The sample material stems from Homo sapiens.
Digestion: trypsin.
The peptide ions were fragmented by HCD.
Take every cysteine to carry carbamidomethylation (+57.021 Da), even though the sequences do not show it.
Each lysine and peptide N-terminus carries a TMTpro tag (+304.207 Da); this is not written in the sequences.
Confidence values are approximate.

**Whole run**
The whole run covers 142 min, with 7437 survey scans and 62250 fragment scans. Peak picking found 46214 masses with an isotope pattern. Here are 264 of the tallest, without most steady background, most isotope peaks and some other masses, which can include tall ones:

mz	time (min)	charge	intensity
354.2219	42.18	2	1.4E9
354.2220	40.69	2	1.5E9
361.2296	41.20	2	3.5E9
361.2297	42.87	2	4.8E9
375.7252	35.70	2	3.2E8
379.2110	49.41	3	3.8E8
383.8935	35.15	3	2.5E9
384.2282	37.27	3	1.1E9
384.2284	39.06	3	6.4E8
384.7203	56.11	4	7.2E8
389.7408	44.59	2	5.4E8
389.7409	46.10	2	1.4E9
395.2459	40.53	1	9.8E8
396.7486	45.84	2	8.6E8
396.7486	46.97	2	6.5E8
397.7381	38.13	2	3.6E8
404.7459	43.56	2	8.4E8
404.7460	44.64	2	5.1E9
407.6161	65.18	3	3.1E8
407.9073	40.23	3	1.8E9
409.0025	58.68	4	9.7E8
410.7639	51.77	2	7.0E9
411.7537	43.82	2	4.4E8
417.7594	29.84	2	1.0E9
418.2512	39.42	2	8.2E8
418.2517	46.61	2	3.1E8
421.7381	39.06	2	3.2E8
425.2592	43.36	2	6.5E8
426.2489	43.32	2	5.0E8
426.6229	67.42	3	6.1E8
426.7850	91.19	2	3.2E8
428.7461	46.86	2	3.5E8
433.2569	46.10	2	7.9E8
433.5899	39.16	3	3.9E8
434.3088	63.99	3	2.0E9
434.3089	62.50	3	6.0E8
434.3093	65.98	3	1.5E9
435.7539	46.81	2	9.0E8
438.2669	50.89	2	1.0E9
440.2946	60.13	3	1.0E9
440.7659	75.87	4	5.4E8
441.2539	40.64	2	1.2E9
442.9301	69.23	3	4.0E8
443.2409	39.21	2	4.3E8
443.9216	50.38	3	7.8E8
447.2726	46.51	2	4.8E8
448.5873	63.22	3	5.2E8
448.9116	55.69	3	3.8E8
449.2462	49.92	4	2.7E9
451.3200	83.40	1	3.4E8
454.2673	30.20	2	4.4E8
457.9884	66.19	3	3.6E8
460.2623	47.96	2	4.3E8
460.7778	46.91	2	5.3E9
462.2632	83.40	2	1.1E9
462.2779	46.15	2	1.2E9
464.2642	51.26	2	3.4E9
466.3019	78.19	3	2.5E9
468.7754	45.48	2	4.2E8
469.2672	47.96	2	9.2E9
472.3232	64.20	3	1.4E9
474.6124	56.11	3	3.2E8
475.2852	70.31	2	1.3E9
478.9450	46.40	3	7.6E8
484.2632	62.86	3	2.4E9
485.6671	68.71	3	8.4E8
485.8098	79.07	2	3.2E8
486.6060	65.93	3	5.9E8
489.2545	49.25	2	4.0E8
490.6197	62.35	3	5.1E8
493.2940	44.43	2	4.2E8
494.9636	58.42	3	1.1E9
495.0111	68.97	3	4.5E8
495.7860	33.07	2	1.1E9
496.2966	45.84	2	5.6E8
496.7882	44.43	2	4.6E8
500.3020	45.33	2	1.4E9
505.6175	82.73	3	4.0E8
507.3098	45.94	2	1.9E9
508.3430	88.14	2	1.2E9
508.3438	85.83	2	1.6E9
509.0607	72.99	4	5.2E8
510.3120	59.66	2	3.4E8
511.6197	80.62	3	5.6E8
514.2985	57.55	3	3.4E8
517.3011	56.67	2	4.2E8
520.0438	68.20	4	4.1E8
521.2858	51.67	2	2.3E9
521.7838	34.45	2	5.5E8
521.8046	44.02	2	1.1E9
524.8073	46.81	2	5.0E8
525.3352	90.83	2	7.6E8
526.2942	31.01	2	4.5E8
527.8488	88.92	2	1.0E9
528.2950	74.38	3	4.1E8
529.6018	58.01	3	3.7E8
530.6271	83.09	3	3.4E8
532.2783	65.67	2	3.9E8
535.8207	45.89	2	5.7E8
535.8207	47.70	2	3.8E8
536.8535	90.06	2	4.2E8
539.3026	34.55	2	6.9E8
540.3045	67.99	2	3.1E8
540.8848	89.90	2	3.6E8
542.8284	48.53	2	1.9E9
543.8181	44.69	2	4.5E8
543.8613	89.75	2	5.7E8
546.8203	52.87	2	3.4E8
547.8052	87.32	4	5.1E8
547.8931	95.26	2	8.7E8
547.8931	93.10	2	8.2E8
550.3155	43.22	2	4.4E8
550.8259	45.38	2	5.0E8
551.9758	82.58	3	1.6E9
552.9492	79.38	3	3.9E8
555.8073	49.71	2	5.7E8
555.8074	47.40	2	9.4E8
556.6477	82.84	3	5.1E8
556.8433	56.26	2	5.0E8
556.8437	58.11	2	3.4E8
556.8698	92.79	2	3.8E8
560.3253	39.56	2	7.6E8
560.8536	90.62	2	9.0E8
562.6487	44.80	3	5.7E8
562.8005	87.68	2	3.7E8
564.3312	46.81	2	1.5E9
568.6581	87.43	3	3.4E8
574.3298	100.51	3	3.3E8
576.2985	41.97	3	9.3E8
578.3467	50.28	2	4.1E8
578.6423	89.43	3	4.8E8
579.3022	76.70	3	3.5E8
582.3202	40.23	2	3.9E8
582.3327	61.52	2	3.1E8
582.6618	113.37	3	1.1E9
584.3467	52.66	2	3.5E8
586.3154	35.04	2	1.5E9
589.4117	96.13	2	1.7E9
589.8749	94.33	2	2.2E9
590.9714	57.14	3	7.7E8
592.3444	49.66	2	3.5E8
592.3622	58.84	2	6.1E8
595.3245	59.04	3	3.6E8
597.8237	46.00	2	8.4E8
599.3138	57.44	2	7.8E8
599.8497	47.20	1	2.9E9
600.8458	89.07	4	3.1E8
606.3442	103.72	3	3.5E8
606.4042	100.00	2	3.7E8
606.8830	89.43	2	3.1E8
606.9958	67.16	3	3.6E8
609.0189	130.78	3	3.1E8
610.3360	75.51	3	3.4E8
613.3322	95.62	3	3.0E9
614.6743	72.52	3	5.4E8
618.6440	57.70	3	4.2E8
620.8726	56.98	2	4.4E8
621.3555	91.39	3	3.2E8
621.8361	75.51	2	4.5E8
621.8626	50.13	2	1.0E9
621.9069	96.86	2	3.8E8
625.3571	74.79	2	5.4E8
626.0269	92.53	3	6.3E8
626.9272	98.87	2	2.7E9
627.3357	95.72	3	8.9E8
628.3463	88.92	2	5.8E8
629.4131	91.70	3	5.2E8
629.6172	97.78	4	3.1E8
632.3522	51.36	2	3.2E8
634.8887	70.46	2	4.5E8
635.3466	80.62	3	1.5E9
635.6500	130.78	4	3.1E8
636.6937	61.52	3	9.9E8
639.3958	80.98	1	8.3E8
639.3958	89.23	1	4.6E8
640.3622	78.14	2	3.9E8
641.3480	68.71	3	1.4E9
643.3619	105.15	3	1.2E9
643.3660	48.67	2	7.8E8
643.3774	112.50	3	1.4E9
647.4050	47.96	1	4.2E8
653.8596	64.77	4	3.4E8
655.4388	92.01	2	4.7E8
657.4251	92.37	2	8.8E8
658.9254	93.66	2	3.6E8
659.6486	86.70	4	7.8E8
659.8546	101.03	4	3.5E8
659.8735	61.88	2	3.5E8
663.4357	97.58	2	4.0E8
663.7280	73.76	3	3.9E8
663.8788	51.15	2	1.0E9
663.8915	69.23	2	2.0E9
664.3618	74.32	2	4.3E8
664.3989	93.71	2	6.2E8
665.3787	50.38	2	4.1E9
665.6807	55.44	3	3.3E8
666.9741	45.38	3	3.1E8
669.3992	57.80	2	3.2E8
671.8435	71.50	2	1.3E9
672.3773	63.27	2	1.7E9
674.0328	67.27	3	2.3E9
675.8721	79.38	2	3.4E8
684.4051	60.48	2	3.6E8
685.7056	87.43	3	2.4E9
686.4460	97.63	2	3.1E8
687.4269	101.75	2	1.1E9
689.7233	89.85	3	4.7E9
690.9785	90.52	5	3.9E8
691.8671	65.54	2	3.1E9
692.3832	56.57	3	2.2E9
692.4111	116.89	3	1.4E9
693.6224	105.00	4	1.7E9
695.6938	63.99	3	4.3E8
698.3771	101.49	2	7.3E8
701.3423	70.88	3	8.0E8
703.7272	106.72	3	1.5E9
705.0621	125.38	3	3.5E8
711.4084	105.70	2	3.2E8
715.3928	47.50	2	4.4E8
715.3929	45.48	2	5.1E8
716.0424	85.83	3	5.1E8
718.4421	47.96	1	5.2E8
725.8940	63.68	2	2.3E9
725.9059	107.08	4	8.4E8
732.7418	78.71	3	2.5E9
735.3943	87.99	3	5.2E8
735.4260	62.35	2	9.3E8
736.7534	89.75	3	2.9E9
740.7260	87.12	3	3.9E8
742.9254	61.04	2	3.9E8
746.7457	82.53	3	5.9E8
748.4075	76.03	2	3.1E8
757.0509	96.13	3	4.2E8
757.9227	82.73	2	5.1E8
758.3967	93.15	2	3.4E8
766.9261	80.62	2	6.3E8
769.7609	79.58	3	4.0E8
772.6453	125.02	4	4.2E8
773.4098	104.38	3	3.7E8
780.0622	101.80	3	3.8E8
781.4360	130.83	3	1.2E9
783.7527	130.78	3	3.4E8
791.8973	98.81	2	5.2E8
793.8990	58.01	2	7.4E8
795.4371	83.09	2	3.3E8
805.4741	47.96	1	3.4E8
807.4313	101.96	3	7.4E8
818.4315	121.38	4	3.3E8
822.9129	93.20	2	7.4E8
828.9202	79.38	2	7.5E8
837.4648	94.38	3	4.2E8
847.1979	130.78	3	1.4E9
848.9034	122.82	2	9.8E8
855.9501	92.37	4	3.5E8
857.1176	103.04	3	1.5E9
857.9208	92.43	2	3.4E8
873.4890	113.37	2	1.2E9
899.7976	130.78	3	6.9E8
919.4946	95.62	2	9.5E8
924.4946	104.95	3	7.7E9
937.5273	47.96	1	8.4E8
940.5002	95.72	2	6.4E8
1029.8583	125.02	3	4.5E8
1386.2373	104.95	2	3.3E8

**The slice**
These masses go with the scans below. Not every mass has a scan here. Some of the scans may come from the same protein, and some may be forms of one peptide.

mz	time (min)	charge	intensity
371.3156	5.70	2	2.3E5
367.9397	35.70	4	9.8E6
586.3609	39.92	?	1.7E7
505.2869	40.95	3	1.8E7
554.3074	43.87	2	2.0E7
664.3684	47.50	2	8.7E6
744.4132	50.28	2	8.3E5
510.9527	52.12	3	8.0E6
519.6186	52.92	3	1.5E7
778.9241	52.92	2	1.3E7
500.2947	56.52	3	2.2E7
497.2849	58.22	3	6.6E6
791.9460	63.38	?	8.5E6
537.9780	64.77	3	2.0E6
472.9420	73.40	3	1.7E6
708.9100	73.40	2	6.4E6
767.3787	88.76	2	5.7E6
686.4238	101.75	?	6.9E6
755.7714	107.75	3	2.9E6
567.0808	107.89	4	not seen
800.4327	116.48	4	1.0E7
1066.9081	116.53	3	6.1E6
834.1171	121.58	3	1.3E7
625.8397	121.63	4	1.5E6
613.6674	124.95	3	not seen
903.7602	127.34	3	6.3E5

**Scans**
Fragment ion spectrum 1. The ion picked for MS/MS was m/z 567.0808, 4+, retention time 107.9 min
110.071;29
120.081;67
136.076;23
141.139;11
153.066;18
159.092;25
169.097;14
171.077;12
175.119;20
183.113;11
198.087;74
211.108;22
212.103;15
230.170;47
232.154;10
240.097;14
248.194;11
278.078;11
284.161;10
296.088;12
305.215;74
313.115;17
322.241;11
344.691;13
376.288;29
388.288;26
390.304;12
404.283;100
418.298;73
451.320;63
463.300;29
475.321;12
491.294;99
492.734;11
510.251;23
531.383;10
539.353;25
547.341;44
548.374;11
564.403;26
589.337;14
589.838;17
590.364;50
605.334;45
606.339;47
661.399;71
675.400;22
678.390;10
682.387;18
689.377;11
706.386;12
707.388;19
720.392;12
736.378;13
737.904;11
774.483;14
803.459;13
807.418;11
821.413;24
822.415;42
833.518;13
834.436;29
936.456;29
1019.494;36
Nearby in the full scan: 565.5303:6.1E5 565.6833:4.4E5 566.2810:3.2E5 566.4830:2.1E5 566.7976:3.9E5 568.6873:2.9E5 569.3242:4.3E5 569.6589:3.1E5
Proposed peptide: WVAIQSVSAWPEKR
Confidence in the match: very strong
Assigned peaks:
  159.092 immonium W
  175.119 y1
  305.215 intact tag
  463.300 a1
  491.294 b1
  589.337 y7 2+
  589.838 y7 2+ M+1
  590.364 b2
  661.399 b3
  682.387 y9 2+
  737.904 y10-NH3 2+
  774.483 b4
  833.518 y4

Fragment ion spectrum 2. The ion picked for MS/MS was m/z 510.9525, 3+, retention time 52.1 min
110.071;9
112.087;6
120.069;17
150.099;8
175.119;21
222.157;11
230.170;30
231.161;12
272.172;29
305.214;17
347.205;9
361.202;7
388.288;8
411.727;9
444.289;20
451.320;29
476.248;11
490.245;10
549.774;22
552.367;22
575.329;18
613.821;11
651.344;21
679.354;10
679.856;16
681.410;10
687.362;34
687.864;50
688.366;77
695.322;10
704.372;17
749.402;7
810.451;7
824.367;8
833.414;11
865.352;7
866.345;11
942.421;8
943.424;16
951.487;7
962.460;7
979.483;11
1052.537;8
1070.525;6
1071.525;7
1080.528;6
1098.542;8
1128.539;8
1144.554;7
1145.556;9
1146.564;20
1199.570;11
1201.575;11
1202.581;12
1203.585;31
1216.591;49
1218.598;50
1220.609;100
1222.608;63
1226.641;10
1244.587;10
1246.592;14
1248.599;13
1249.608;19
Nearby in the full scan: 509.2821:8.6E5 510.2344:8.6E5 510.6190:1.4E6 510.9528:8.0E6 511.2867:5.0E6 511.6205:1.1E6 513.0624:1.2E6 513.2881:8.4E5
Proposed peptide: RMEEETK
Confidence in the match: very strong
Assigned peaks:
  112.087 immonium R-NH3
  231.161 b1 2+
  305.214 intact tag
  361.202 b3 2+
  451.320 y1
  490.245 b5 2+
  552.367 y2
  575.329 b2-NH3
  681.410 y3
  704.372 b3-NH3
  810.451 y4
  833.414 b4-NH3
  951.487 a5
  962.460 b5-NH3
  979.483 b5
  1052.537 a6
  1080.528 b6

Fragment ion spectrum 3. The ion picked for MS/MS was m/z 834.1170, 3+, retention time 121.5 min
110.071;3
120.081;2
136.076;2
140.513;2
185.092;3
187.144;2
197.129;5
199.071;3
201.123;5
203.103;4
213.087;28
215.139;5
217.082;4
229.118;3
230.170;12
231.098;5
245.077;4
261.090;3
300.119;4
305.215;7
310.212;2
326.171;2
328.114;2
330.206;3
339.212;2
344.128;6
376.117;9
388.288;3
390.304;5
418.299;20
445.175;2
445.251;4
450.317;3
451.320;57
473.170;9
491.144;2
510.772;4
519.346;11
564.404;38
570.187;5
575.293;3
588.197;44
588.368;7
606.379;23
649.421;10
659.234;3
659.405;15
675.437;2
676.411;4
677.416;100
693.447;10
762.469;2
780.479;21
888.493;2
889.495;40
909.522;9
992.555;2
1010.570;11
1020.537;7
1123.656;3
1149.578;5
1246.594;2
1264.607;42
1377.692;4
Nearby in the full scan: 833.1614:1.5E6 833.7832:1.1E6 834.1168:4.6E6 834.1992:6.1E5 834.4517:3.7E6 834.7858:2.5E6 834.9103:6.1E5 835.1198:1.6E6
Proposed peptide: ITSAPDMEDILTESEIK
Confidence in the match: very strong
Assigned peaks:
  185.092 internal PD-CO
  187.144 internal LT-CO
  197.129 internal LT-H2O
  199.071 internal ES-H2O
  201.123 internal DI-CO
  203.103 internal TE-CO
  213.087 internal PD
  215.139 internal LT
  217.082 internal ES
  229.118 internal DI
  231.098 internal TE
  245.077 internal ED
  261.090 internal ME
  305.215 intact tag
  344.128 internal PDM
  376.117 internal DME
  390.304 a1
  418.299 b1
  451.320 y1
  473.170 internal PDME
  491.144 internal DMED
  519.346 b2
  564.404 y2
  588.197 internal PDMED
  588.368 b3-H2O
  606.379 b3
  649.421 a4
  659.405 b4-H2O
  675.437 y3-H2O
  677.416 b4
  693.447 y3
  762.469 y4-H2O
  780.479 y4
  889.495 b6
  909.522 y5
  992.555 y6-H2O
  1010.570 y6
  1020.537 b7
  1123.656 y7
  1149.578 b8
  1246.594 b9-H2O
  1264.607 b9
  1377.692 b10

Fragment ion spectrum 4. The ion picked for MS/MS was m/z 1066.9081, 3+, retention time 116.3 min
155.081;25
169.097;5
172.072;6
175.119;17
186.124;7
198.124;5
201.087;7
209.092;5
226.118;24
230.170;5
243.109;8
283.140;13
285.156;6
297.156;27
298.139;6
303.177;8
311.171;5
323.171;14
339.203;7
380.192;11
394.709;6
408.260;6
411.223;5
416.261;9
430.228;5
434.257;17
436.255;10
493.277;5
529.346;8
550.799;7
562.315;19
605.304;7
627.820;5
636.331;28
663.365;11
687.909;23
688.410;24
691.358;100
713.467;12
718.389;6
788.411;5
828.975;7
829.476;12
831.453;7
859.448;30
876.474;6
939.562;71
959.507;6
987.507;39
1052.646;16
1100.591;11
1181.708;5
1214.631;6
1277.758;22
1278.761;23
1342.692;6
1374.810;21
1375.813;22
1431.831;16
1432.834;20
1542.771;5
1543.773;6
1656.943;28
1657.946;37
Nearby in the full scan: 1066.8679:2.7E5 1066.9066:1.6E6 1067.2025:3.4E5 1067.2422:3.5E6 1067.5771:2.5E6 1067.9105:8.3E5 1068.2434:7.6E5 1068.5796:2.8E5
Proposed peptide: EQEPAQLNGAAEPGAGPPQLPEALLLQR
Confidence in the match: very strong
Assigned peaks:
  155.081 internal PG
  169.097 internal PA
  172.072 internal NG
  175.119 y1
  198.124 internal PQ-CO
  201.087 internal AE
  226.118 internal PQ
  243.109 internal NGA
  283.140 internal PGAG
  285.156 internal LNG
  297.156 internal PAQ
  298.139 internal EPA
  303.177 y2
  323.171 internal PPQ
  339.203 internal PQL
  380.192 internal GPPQ
  411.223 internal LPEA
  416.261 y3
  434.257 b1
  436.255 internal PPQL
  529.346 y4
  562.315 b2
  636.331 internal PQLPEA
  663.365 a3
  687.909 y12 2+
  688.410 y12 2+ M+1
  691.358 b3
  713.467 y6
  788.411 b4
  828.975 y16 2+
  829.476 y16 2+ M+1
  831.453 a5
  859.448 b5
  939.562 y8
  959.507 a6
  987.507 b6
  1052.646 y9
  1100.591 b7
  1214.631 b8
  1277.758 y11
  1278.761 y11 M+1
  1342.692 b10
  1374.810 y12
  1375.813 y12 M+1
  1431.831 y13
  1432.834 y13 M+1
  1542.771 b12
  1543.773 b12 M+1
  1656.943 y16
  1657.946 y16 M+1

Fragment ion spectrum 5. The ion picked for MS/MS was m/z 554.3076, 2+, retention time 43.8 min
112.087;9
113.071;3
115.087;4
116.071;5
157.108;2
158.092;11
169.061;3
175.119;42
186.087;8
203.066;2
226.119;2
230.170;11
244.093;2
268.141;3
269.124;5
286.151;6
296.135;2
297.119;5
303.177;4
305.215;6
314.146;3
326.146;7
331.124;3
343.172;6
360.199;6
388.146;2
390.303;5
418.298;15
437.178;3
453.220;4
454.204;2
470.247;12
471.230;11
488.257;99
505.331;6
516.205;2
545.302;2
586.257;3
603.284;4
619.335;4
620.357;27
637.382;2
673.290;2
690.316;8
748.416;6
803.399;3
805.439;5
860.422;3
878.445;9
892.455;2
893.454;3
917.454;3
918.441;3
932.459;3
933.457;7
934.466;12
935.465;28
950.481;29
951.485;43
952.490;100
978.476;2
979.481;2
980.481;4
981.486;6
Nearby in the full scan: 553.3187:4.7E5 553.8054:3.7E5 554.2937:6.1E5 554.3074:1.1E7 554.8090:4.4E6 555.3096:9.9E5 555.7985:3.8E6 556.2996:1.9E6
Proposed peptide: ISDQGQR
Confidence in the match: very strong
Assigned peaks:
  112.087 immonium R-NH3
  157.108 y1-H2O
  158.092 y1-NH3
  175.119 y1
  186.087 internal QG
  203.066 internal SD
  244.093 internal DQ
  286.151 y2-NH3
  303.177 y2
  305.215 intact tag
  314.146 internal QGQ
  331.124 internal SDQ
  343.172 y3-NH3
  360.199 y3
  388.146 internal SDQG
  390.303 a1
  418.298 b1
  470.247 y4-H2O
  471.230 y4-NH3
  488.257 y4
  505.331 b2
  545.302 prec-H2O 2+
  586.257 y5-NH3
  603.284 y5
  620.357 b3
  673.290 y6-NH3
  690.316 y6
  748.416 b4
  805.439 b5

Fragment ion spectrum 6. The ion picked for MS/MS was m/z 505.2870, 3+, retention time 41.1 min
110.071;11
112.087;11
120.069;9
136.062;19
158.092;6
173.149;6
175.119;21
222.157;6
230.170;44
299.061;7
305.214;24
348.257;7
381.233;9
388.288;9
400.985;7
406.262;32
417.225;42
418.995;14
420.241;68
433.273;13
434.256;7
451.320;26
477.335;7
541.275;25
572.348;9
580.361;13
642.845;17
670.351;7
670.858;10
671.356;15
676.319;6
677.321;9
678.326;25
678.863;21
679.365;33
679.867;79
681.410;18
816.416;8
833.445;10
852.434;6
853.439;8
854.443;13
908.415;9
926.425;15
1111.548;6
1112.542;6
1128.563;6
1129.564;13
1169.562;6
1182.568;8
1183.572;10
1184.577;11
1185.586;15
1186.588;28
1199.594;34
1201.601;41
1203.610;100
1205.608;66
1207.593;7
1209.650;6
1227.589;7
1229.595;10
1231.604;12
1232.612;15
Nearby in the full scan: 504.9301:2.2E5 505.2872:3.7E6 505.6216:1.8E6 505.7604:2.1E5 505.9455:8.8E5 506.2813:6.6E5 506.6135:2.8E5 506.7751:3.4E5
Proposed peptide: QREDTEK
Confidence in the match: strong
Assigned peaks:
  112.087 immonium R-NH3
  305.214 intact tag
  417.225 b4 2+
  433.273 b1
  451.320 y1
  572.348 b2-NH3
  580.361 y2
  681.410 y3
  816.416 b4-NH3
  833.445 b4

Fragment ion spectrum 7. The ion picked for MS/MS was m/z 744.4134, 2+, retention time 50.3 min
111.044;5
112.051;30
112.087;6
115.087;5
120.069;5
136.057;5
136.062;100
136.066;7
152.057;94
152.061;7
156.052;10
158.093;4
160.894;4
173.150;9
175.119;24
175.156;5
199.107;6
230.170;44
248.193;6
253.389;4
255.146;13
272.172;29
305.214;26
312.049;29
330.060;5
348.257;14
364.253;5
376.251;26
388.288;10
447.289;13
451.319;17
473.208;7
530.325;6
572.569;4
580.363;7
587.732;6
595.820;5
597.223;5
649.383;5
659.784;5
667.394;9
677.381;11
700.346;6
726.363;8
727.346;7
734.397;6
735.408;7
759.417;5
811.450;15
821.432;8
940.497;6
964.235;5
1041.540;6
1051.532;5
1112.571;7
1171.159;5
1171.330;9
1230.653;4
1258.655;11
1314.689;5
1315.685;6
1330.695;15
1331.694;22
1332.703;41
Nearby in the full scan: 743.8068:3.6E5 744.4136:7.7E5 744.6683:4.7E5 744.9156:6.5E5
Proposed peptide: AATEGSSEK
Confidence in the match: very strong
Assigned peaks:
  305.214 intact tag
  348.257 a1
  376.251 b1
  447.289 b2
  451.319 y1
  530.325 b3-H2O
  580.363 y2
  649.383 y3-H2O
  667.394 y3
  677.381 b4
  734.397 b5
  735.408 prec-H2O 2+
  811.450 y5
  821.432 b6
  940.497 y6
  1041.540 y7
  1112.571 y8

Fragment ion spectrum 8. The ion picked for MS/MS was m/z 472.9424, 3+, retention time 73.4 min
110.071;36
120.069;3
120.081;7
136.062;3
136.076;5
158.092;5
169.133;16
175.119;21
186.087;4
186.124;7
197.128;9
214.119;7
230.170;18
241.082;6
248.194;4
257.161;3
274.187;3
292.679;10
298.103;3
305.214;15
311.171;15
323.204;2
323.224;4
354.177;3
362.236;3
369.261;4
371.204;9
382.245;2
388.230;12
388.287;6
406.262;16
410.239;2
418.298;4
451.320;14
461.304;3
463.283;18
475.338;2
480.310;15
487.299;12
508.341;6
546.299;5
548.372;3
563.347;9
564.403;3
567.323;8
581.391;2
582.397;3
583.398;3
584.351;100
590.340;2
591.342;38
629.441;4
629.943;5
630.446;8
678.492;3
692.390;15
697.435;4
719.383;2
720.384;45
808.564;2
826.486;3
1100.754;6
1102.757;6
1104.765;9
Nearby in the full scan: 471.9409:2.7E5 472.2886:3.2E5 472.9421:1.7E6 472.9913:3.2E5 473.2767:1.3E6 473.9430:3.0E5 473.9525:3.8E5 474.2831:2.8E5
Proposed peptide: TGQEIPVNVR
Confidence in the match: very strong
Assigned peaks:
  158.092 y1-NH3
  169.133 internal PV-CO
  175.119 y1
  186.087 internal GQ
  186.124 internal VN-CO
  197.128 internal PV
  214.119 internal VN
  257.161 y2-NH3
  274.187 y2
  292.679 y5 2+
  305.214 intact tag
  311.171 internal PVN
  371.204 y3-NH3
  388.230 y3
  406.262 b1
  410.239 internal PVNV
  463.283 b2
  487.299 y4
  563.347 a3
  567.323 y5-NH3
  584.351 y5
  591.342 b3
  692.390 a4
  697.435 y6
  720.384 b4

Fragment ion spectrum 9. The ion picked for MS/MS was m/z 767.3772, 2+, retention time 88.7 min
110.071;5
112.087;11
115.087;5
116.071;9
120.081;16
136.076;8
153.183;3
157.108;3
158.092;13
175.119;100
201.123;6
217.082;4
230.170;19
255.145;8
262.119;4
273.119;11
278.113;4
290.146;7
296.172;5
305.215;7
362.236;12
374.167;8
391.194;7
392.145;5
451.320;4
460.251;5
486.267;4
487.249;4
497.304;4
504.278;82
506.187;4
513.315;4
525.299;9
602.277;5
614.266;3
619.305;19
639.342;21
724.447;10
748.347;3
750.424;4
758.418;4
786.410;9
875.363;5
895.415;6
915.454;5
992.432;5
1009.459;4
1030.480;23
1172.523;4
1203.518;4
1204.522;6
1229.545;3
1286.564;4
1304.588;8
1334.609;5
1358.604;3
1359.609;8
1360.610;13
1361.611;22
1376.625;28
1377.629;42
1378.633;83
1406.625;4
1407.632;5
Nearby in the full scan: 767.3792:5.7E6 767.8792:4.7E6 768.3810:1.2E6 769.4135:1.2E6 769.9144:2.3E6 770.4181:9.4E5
Proposed peptide: GYNFEDLTDR
Confidence in the match: very strong
Assigned peaks:
  112.087 immonium R-NH3
  120.081 immonium F
  136.076 immonium Y
  157.108 y1-H2O
  158.092 y1-NH3
  175.119 y1
  217.082 internal TD
  262.119 internal NF
  273.119 y2-NH3
  278.113 internal YN
  290.146 y2
  305.215 intact tag
  362.236 b1
  374.167 y3-NH3
  391.194 y3
  392.145 internal FED
  486.267 y4-H2O
  487.249 y4-NH3
  497.304 a2
  504.278 y4
  506.187 internal NFED
  525.299 b2
  602.277 y5-NH3
  619.305 y5
  639.342 b3
  748.347 y6
  758.418 a4
  786.410 b4
  895.415 y7
  915.454 b5
  992.432 y8-NH3
  1009.459 y8
  1030.480 b6
  1172.523 y9

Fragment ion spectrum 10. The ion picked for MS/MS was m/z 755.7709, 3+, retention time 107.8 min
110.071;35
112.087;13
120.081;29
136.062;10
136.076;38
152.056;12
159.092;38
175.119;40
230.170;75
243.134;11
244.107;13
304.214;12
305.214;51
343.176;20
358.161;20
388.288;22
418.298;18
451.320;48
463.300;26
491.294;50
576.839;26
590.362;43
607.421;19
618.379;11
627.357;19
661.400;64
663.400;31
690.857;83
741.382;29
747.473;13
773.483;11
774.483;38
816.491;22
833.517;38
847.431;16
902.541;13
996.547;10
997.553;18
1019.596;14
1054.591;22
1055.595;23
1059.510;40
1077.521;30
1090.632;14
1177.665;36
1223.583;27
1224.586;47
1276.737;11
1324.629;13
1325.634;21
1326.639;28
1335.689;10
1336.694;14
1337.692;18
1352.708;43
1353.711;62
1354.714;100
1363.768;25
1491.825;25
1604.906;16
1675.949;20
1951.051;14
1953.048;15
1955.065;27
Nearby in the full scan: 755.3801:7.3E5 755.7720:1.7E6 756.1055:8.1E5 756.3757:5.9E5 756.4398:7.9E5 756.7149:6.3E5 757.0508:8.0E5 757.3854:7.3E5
The same neutral mass as scan 1, in a different charge state and at about the same time. Shared peaks include scan 1's b1, b2, b3, b4, y1 and y4.
Proposed peptide: WVAIQSVSAWPEKR
Confidence in the match: very strong
Assigned peaks:
  112.087 immonium R-NH3
  159.092 immonium W
  175.119 y1
  304.214 y2 2+
  305.214 intact tag
  463.300 a1
  491.294 b1
  590.362 b2
  607.421 y2
  661.400 b3
  774.483 b4
  816.491 y4-NH3
  833.517 y4
  902.541 b5
  1019.596 y5
  1090.632 y6
  1177.665 y7
  1276.737 y8
  1363.768 y9
  1491.825 y10
  1604.906 y11
  1675.949 y12

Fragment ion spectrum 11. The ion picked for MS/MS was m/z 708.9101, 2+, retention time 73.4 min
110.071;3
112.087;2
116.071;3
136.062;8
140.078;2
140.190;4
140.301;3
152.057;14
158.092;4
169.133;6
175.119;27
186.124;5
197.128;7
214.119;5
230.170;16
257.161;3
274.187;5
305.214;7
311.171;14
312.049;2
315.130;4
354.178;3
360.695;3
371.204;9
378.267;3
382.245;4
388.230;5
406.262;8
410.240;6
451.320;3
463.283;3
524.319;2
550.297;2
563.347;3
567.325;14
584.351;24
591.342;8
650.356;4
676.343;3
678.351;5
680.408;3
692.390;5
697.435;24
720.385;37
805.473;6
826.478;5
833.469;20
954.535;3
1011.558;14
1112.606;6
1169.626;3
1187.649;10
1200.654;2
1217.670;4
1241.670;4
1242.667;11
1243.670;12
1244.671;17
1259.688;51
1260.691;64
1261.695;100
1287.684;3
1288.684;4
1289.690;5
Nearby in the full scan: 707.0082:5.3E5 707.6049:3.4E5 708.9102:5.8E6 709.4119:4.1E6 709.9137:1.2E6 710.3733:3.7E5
Same neutral mass as scan 8, at another charge and at about the same time. Recurring here: that scan's b2, b3, b4, y1, y2, y3, y5 and y6.
Proposed peptide: TGQEIPVNVR
Confidence in the match: very strong
Assigned peaks:
  112.087 immonium R-NH3
  158.092 y1-NH3
  175.119 y1
  257.161 y2-NH3
  274.187 y2
  305.214 intact tag
  311.171 internal PVN
  315.130 internal GQE
  371.204 y3-NH3
  378.267 a1
  388.230 y3
  406.262 b1
  410.240 internal PVNV
  463.283 b2
  563.347 a3
  567.325 y5-NH3
  584.351 y5
  591.342 b3
  680.408 y6-NH3
  692.390 a4
  697.435 y6
  720.385 b4
  805.473 a5
  826.478 y7
  833.469 b5
  954.535 y8
  1011.558 y9

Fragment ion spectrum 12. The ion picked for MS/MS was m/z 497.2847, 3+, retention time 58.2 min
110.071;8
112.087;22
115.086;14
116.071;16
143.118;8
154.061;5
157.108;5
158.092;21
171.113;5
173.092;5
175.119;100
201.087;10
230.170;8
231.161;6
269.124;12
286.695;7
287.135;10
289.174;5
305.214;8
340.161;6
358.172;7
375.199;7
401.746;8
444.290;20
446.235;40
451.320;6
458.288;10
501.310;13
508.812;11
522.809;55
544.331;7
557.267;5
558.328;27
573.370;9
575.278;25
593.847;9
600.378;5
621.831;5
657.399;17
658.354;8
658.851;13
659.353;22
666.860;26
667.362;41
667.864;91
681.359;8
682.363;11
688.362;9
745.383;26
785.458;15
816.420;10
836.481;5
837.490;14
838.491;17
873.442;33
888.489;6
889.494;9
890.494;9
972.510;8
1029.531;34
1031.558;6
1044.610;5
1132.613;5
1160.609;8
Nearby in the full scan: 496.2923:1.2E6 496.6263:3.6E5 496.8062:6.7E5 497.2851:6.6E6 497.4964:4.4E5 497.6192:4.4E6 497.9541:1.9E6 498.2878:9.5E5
Proposed peptide: RGVGAGLEAAER
Confidence in the match: very strong
Assigned peaks:
  112.087 immonium R-NH3
  143.118 internal GL-CO
  157.108 y1-H2O
  158.092 y1-NH3
  171.113 internal GL
  173.092 internal EA-CO
  175.119 y1
  201.087 internal EA
  231.161 b1 2+
  287.135 y2-NH3
  305.214 intact tag
  358.172 y3-NH3
  375.199 y3
  401.746 b6 2+
  446.235 y4
  458.288 b7 2+
  501.310 b2-NH3
  522.809 b8 2+
  557.267 y5-H2O
  558.328 b9 2+
  575.278 y5
  593.847 b10 2+
  600.378 b3-NH3
  657.399 b4-NH3
  688.362 y6
  745.383 y7
  785.458 b6-NH3
  816.420 y8
  873.442 y9
  972.510 y10
  1029.531 y11
  1044.610 b8

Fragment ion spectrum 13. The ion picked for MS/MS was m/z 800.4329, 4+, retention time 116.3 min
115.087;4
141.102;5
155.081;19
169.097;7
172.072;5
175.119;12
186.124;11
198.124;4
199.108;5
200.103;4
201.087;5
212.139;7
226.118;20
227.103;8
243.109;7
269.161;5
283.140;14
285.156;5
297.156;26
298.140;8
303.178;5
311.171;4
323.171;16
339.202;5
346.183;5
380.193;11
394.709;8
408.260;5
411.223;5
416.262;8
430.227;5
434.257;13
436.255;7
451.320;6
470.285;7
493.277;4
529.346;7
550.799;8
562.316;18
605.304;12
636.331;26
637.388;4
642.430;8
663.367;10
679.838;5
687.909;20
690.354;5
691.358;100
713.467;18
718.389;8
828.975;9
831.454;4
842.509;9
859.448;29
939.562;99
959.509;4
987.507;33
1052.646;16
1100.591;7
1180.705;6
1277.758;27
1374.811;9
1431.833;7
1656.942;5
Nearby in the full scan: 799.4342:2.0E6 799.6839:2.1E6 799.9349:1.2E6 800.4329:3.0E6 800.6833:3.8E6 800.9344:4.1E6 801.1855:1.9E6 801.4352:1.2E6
Same neutral mass as scan 4, in a different charge state and at about the same time. Shared peaks include scan 4's y8, y9, y11, y12, y12 2+, y13, y16 and y16 2+.
Proposed peptide: EQEPAQLNGAAEPGAGPPQLPEALLLQR
Confidence in the match: very strong
Assigned peaks:
  141.102 internal PA-CO
  155.081 internal PG
  169.097 internal PA
  172.072 internal NG
  175.119 y1
  198.124 internal PQ-CO
  199.108 internal EP-CO
  200.103 internal AQ
  201.087 internal AE
  226.118 internal PQ
  227.103 internal EP
  243.109 internal NGA
  283.140 internal PGAG
  285.156 internal LNG
  297.156 internal PAQ
  298.140 internal EPA
  303.178 y2
  323.171 internal PPQ
  339.202 internal PQL
  380.193 internal GPPQ
  411.223 internal LPEA
  416.262 y3
  434.257 b1
  436.255 internal PPQL
  470.285 y8 2+
  529.346 y4
  562.316 b2
  636.331 internal PQLPEA
  637.388 internal PEALLL
  642.430 y5
  663.367 a3
  687.909 y12 2+
  691.358 b3
  713.467 y6
  828.975 y16 2+
  831.454 a5
  842.509 y7
  859.448 b5
  939.562 y8
  959.509 a6
  987.507 b6
  1052.646 y9
  1100.591 b7
  1180.705 y10
  1277.758 y11
  1374.811 y12
  1431.833 y13
  1656.942 y16

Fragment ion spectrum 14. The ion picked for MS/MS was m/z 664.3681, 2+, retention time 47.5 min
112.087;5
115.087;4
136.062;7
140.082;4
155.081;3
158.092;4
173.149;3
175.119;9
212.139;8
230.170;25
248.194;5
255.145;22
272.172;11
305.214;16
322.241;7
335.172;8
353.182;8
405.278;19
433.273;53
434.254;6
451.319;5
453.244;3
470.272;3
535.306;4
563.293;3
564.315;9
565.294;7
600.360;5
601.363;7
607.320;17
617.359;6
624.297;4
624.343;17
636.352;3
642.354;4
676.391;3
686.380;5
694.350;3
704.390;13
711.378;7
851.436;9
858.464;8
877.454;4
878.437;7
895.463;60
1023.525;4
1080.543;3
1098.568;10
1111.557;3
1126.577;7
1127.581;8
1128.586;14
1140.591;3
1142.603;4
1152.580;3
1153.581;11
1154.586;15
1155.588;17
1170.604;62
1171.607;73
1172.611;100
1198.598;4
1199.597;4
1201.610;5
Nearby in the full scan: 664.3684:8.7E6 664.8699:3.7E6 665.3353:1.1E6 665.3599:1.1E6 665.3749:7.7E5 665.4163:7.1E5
Proposed peptide: QPSSPGPTPR
Confidence in the match: very strong
Assigned peaks:
  112.087 immonium R-NH3
  158.092 y1-NH3
  175.119 y1
  255.145 y2-NH3
  272.172 y2
  305.214 intact tag
  353.182 internal PGPT
  405.278 a1
  433.273 b1
  453.244 y4-NH3
  470.272 y4
  607.320 y6-NH3
  617.359 b3
  624.343 y6
  676.391 a4
  686.380 b4-H2O
  694.350 y7-NH3
  704.390 b4
  711.378 y7
  858.464 b6
  877.454 y9-H2O
  878.437 y9-NH3
  895.463 y9

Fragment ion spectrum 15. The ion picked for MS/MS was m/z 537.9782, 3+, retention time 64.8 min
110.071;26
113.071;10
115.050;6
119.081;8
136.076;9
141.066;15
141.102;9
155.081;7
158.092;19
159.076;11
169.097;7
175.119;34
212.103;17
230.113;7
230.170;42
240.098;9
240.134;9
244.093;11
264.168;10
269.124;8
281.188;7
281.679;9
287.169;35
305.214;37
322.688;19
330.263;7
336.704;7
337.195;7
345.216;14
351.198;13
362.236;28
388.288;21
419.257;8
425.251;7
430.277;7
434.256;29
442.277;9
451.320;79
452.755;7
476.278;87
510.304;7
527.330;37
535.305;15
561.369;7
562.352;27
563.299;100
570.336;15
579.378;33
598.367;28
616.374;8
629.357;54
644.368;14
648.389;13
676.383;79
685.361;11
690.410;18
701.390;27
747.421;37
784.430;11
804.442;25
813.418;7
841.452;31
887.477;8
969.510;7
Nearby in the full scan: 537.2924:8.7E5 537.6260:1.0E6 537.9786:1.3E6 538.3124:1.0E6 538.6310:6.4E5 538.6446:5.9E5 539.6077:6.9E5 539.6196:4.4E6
Proposed peptide: EELAGTQQK
Confidence in the match: very strong
Assigned peaks:
  212.103 internal AGT-H2O
  230.113 internal AGT
  281.679 y2-NH3 2+
  305.214 intact tag
  434.256 b1
  451.320 y1
  535.305 a2
  561.369 y2-H2O
  562.352 y2-NH3
  563.299 b2
  579.378 y2
  648.389 a3
  676.383 b3
  690.410 y3-NH3
  747.421 b4
  804.442 b5
  887.477 b6-H2O
Apparently also in the isolation window: GGGPAGAGGEAPAALR/3 at m/z 538.30, with y1 175.119, b2 419.257, y4 430.277, b3 476.278, y5 527.330, y6 598.367, b5 644.368, b6 701.390, y8 784.430, y9 841.452, y11 969.510

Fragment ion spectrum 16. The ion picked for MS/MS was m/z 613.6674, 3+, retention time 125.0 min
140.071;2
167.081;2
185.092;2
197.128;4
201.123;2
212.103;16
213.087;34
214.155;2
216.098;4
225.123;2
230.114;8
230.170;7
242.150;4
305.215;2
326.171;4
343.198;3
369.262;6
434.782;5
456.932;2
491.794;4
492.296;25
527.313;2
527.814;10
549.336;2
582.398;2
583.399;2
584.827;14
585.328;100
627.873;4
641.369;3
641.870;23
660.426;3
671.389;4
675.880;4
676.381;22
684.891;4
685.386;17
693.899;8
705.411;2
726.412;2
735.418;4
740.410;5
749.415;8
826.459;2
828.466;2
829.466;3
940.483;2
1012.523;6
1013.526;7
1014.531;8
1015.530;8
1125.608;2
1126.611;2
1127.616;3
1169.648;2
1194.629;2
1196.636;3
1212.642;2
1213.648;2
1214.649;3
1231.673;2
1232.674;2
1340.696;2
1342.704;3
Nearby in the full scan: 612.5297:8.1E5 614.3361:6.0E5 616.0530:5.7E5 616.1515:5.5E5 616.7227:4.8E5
Proposed peptide: unassigned

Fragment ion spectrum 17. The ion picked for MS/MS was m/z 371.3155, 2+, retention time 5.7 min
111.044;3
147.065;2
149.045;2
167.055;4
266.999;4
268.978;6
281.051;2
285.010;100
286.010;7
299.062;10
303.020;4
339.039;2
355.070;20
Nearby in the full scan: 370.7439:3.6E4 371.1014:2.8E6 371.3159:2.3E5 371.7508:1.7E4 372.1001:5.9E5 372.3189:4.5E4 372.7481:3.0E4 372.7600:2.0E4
Proposed peptide: not identified

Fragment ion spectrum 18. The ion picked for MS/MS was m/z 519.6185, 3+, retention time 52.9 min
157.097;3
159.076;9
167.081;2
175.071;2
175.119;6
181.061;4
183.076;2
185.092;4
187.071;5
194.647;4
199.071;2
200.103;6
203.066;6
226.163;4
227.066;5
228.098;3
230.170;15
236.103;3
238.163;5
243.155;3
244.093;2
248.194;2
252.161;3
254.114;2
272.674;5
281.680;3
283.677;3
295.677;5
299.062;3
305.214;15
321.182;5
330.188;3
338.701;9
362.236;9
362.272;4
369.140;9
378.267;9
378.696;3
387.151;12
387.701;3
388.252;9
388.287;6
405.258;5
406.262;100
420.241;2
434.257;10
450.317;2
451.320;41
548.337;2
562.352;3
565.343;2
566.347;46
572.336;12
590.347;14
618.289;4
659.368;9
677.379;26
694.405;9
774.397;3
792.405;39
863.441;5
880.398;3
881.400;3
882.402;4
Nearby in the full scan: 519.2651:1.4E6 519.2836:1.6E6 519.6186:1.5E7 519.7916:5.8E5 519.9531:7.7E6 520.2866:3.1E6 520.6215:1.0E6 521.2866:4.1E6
Proposed peptide: TPSSDAQDK
Confidence in the match: very strong
Assigned peaks:
  157.097 internal PS-CO
  159.076 internal DA-CO
  167.081 internal PS-H2O
  175.071 internal SS
  185.092 internal PS
  187.071 internal DA
  200.103 internal AQ
  203.066 internal SD
  226.163 y1 2+
  244.093 internal QD
  283.677 y2 2+
  305.214 intact tag
  338.701 y3-H2O 2+
  378.267 a1
  387.151 internal PSSD
  406.262 b1
  451.320 y1
  548.337 y2-H2O
  562.352 a3
  566.347 y2
  572.336 b3-H2O
  590.347 b3
  659.368 b4-H2O
  677.379 b4
  694.405 y3
  774.397 b5-H2O
  792.405 b5
  863.441 b6

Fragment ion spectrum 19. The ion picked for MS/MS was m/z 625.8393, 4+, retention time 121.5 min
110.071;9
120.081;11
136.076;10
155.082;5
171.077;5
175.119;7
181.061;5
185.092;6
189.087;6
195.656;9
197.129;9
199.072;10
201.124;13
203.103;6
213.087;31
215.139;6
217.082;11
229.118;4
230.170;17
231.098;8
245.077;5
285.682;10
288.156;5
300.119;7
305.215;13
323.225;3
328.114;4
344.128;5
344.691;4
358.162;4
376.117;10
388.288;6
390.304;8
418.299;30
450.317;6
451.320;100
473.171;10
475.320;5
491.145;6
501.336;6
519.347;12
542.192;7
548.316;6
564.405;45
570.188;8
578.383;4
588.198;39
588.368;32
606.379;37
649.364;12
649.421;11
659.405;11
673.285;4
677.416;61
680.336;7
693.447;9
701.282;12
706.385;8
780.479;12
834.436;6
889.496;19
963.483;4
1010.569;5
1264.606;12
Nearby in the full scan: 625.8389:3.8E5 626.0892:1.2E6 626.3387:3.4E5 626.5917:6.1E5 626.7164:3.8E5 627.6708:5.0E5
Same neutral mass as scan 3, in a different charge state and at about the same time. The peaks in common include scan 3's b4, b6, b9, y1, y2, y3, y4 and y6.
Proposed peptide: ITSAPDMEDILTESEIK
Confidence in the match: very strong
Assigned peaks:
  171.077 internal TS-H2O
  185.092 internal PD-CO
  189.087 internal TS
  197.129 internal LT-H2O
  199.072 internal ES-H2O
  201.124 internal DI-CO
  203.103 internal TE-CO
  213.087 internal PD
  215.139 internal LT
  217.082 internal ES
  229.118 internal DI
  231.098 internal TE
  245.077 internal ED
  305.215 intact tag
  344.128 internal PDM
  358.162 internal EDI
  376.117 internal DME
  390.304 a1
  418.299 b1
  451.320 y1
  473.171 internal PDME
  491.145 internal DMED
  501.336 b2-H2O
  519.347 b2
  564.405 y2
  578.383 a3
  588.198 internal PDMED
  588.368 b3-H2O
  606.379 b3
  649.421 a4
  659.405 b4-H2O
  677.416 b4
  693.447 y3
  701.282 internal PDMEDI
  780.479 y4
  889.496 b6
  1010.569 y6
  1264.606 b9

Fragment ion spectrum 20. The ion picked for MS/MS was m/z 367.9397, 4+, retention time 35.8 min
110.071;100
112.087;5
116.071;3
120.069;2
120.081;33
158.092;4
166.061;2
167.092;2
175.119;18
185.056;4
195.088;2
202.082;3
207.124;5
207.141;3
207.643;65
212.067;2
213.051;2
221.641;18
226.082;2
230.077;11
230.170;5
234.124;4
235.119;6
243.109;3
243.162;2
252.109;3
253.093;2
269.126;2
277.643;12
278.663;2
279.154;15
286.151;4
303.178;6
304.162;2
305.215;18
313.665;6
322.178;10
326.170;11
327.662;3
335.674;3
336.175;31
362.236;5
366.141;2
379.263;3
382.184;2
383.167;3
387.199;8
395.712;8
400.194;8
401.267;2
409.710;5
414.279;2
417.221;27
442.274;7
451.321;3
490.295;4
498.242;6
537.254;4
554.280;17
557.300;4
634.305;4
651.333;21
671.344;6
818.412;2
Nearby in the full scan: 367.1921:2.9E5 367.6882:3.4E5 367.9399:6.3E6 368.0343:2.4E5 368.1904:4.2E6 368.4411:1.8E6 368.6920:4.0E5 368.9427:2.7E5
Proposed peptide: HDNFPHNQR
Confidence in the match: very strong
Assigned peaks:
  110.071 immonium H
  112.087 immonium R-NH3
  120.081 immonium F
  158.092 y1-NH3
  175.119 y1
  202.082 internal DN-CO
  207.124 internal PH-CO
  221.641 b1 2+
  230.077 internal DN
  235.119 internal PH
  243.109 internal NQ
  252.109 internal HN
  277.643 y4 2+
  279.154 b2 2+
  286.151 y2-NH3
  303.178 y2
  305.215 intact tag
  326.170 y5 2+
  327.662 b3-NH3 2+
  336.175 b3 2+
  382.184 internal FPH
  400.194 y3-NH3
  409.710 b4 2+
  414.279 a1
  417.221 y3
  442.274 b1
  537.254 y4-NH3
  554.280 y4
  557.300 b2
  634.305 y5-NH3
  651.333 y5
  671.344 b3
  818.412 b4

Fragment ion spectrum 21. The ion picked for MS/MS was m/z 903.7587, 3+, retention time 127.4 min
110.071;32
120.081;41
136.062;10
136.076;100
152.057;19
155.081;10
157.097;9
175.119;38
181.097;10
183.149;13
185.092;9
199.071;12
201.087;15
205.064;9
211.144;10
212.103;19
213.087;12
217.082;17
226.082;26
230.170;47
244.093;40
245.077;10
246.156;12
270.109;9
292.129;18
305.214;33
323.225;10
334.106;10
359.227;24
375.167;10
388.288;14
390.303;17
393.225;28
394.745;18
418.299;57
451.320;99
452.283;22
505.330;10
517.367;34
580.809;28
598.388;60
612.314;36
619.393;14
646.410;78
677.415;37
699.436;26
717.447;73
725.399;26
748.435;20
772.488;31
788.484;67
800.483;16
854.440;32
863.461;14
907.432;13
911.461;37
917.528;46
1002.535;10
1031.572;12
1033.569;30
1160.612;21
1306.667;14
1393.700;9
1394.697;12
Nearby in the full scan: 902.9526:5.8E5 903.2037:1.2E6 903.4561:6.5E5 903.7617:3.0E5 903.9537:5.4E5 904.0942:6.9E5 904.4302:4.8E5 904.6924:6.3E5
Proposed peptide: FCLEGM[Oxidation]EESGSEGLDELIFAR
Confidence in the match: very strong
Assigned peaks:
  120.081 immonium F
  175.119 y1
  246.156 y2
  305.214 intact tag
  334.106 internal EGM[Oxidation]
  393.225 y3
  452.283 b1
  612.314 b2
  619.393 y5
  725.399 b3
  748.435 y6
  854.440 b4
  863.461 y7
  911.461 b5
  1033.569 y9
  1306.667 y12
  1393.700 y13
  1394.697 y13 M+1

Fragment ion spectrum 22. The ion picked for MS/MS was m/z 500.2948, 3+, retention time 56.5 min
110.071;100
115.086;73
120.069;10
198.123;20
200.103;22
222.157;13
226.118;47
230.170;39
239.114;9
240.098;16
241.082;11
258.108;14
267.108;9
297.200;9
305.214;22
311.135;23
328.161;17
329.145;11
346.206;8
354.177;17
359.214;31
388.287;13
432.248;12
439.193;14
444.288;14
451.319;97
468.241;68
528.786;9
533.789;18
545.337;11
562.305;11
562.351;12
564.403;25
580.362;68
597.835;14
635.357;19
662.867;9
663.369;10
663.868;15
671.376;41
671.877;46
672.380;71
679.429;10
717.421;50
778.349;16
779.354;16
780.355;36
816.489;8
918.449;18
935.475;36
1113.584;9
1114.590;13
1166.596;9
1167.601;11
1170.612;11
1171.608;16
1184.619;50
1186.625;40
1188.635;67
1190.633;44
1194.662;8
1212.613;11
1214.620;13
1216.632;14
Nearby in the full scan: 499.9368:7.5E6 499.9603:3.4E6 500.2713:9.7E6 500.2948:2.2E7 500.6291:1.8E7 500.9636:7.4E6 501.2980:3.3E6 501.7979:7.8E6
Proposed peptide: RTEEDLK
Confidence in the match: strong
Assigned peaks:
  305.214 intact tag
  346.206 b3 2+
  451.319 y1
  468.241 b5 2+
  545.337 b2-NH3
  564.403 y2
  679.429 y3
  918.449 b5-NH3
  935.475 b5

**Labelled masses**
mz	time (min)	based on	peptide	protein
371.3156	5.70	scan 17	unknown	-
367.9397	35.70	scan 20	HDNFPHNQR	TSNAX
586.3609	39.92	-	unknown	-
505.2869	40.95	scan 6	QREDTEK	HIP1
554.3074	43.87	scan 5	ISDQGQR	HIP1
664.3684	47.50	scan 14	QPSSPGPTPR	SNTA1
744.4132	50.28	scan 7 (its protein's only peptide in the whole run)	AATEGSSEK	TCF20 (rests on one peptide)
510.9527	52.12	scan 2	RMEEETK	PITPNA
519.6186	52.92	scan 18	TPSSDAQDK	TSNAX
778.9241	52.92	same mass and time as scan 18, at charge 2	TPSSDAQDK	TSNAX
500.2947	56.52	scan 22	RTEEDLK	TSG101
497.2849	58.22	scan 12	RGVGAGLEAAER	HIP1
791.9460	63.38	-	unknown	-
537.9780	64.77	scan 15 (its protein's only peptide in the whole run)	EELAGTQQK	KLC2 (rests on one peptide)
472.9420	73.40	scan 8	TGQEIPVNVR	CNDP2
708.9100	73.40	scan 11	TGQEIPVNVR	CNDP2
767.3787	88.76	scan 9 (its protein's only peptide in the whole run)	GYNFEDLTDR	WDR26 (rests on one peptide)
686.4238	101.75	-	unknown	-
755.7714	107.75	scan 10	WVAIQSVSAWPEKR	CNDP2
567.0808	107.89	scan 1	WVAIQSVSAWPEKR	CNDP2
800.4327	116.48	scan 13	EQEPAQLNGAAEPGAGPPQLPEALLLQR	SNTA1
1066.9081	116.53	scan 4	EQEPAQLNGAAEPGAGPPQLPEALLLQR	SNTA1
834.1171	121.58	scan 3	ITSAPDMEDILTESEIK	TSNAX
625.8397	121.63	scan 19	ITSAPDMEDILTESEIK	TSNAX
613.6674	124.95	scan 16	unknown	-
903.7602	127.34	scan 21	FCLEGM[Oxidation]EESGSEGLDELIFAR	CNDP2

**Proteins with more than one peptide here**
- Scans 1, 8, 10, 11 and 21: 3 peptides of Cytosolic non-specific dipeptidase (CNDP2, Q96KP4). These scans cover residues 25-38 and 150-180 of its 475 residues.
- Scans 3, 18, 19 and 20: 3 peptides of Translin-associated protein X (TSNAX, Q99598). These scans cover residues 15-23, 77-93 and 165-173 of its 290 residues.
- Scans 4, 13 and 14: 2 peptides of Alpha-1-syntrophin (SNTA1, Q13424). These scans cover residues 58-85 and 198-207 of its 505 residues.
- Scans 5, 6 and 12: 3 peptides of Huntingtin-interacting protein 1 (HIP1, O00291). These scans cover residues 22-33, 443-449 and 520-526 of its 1037 residues.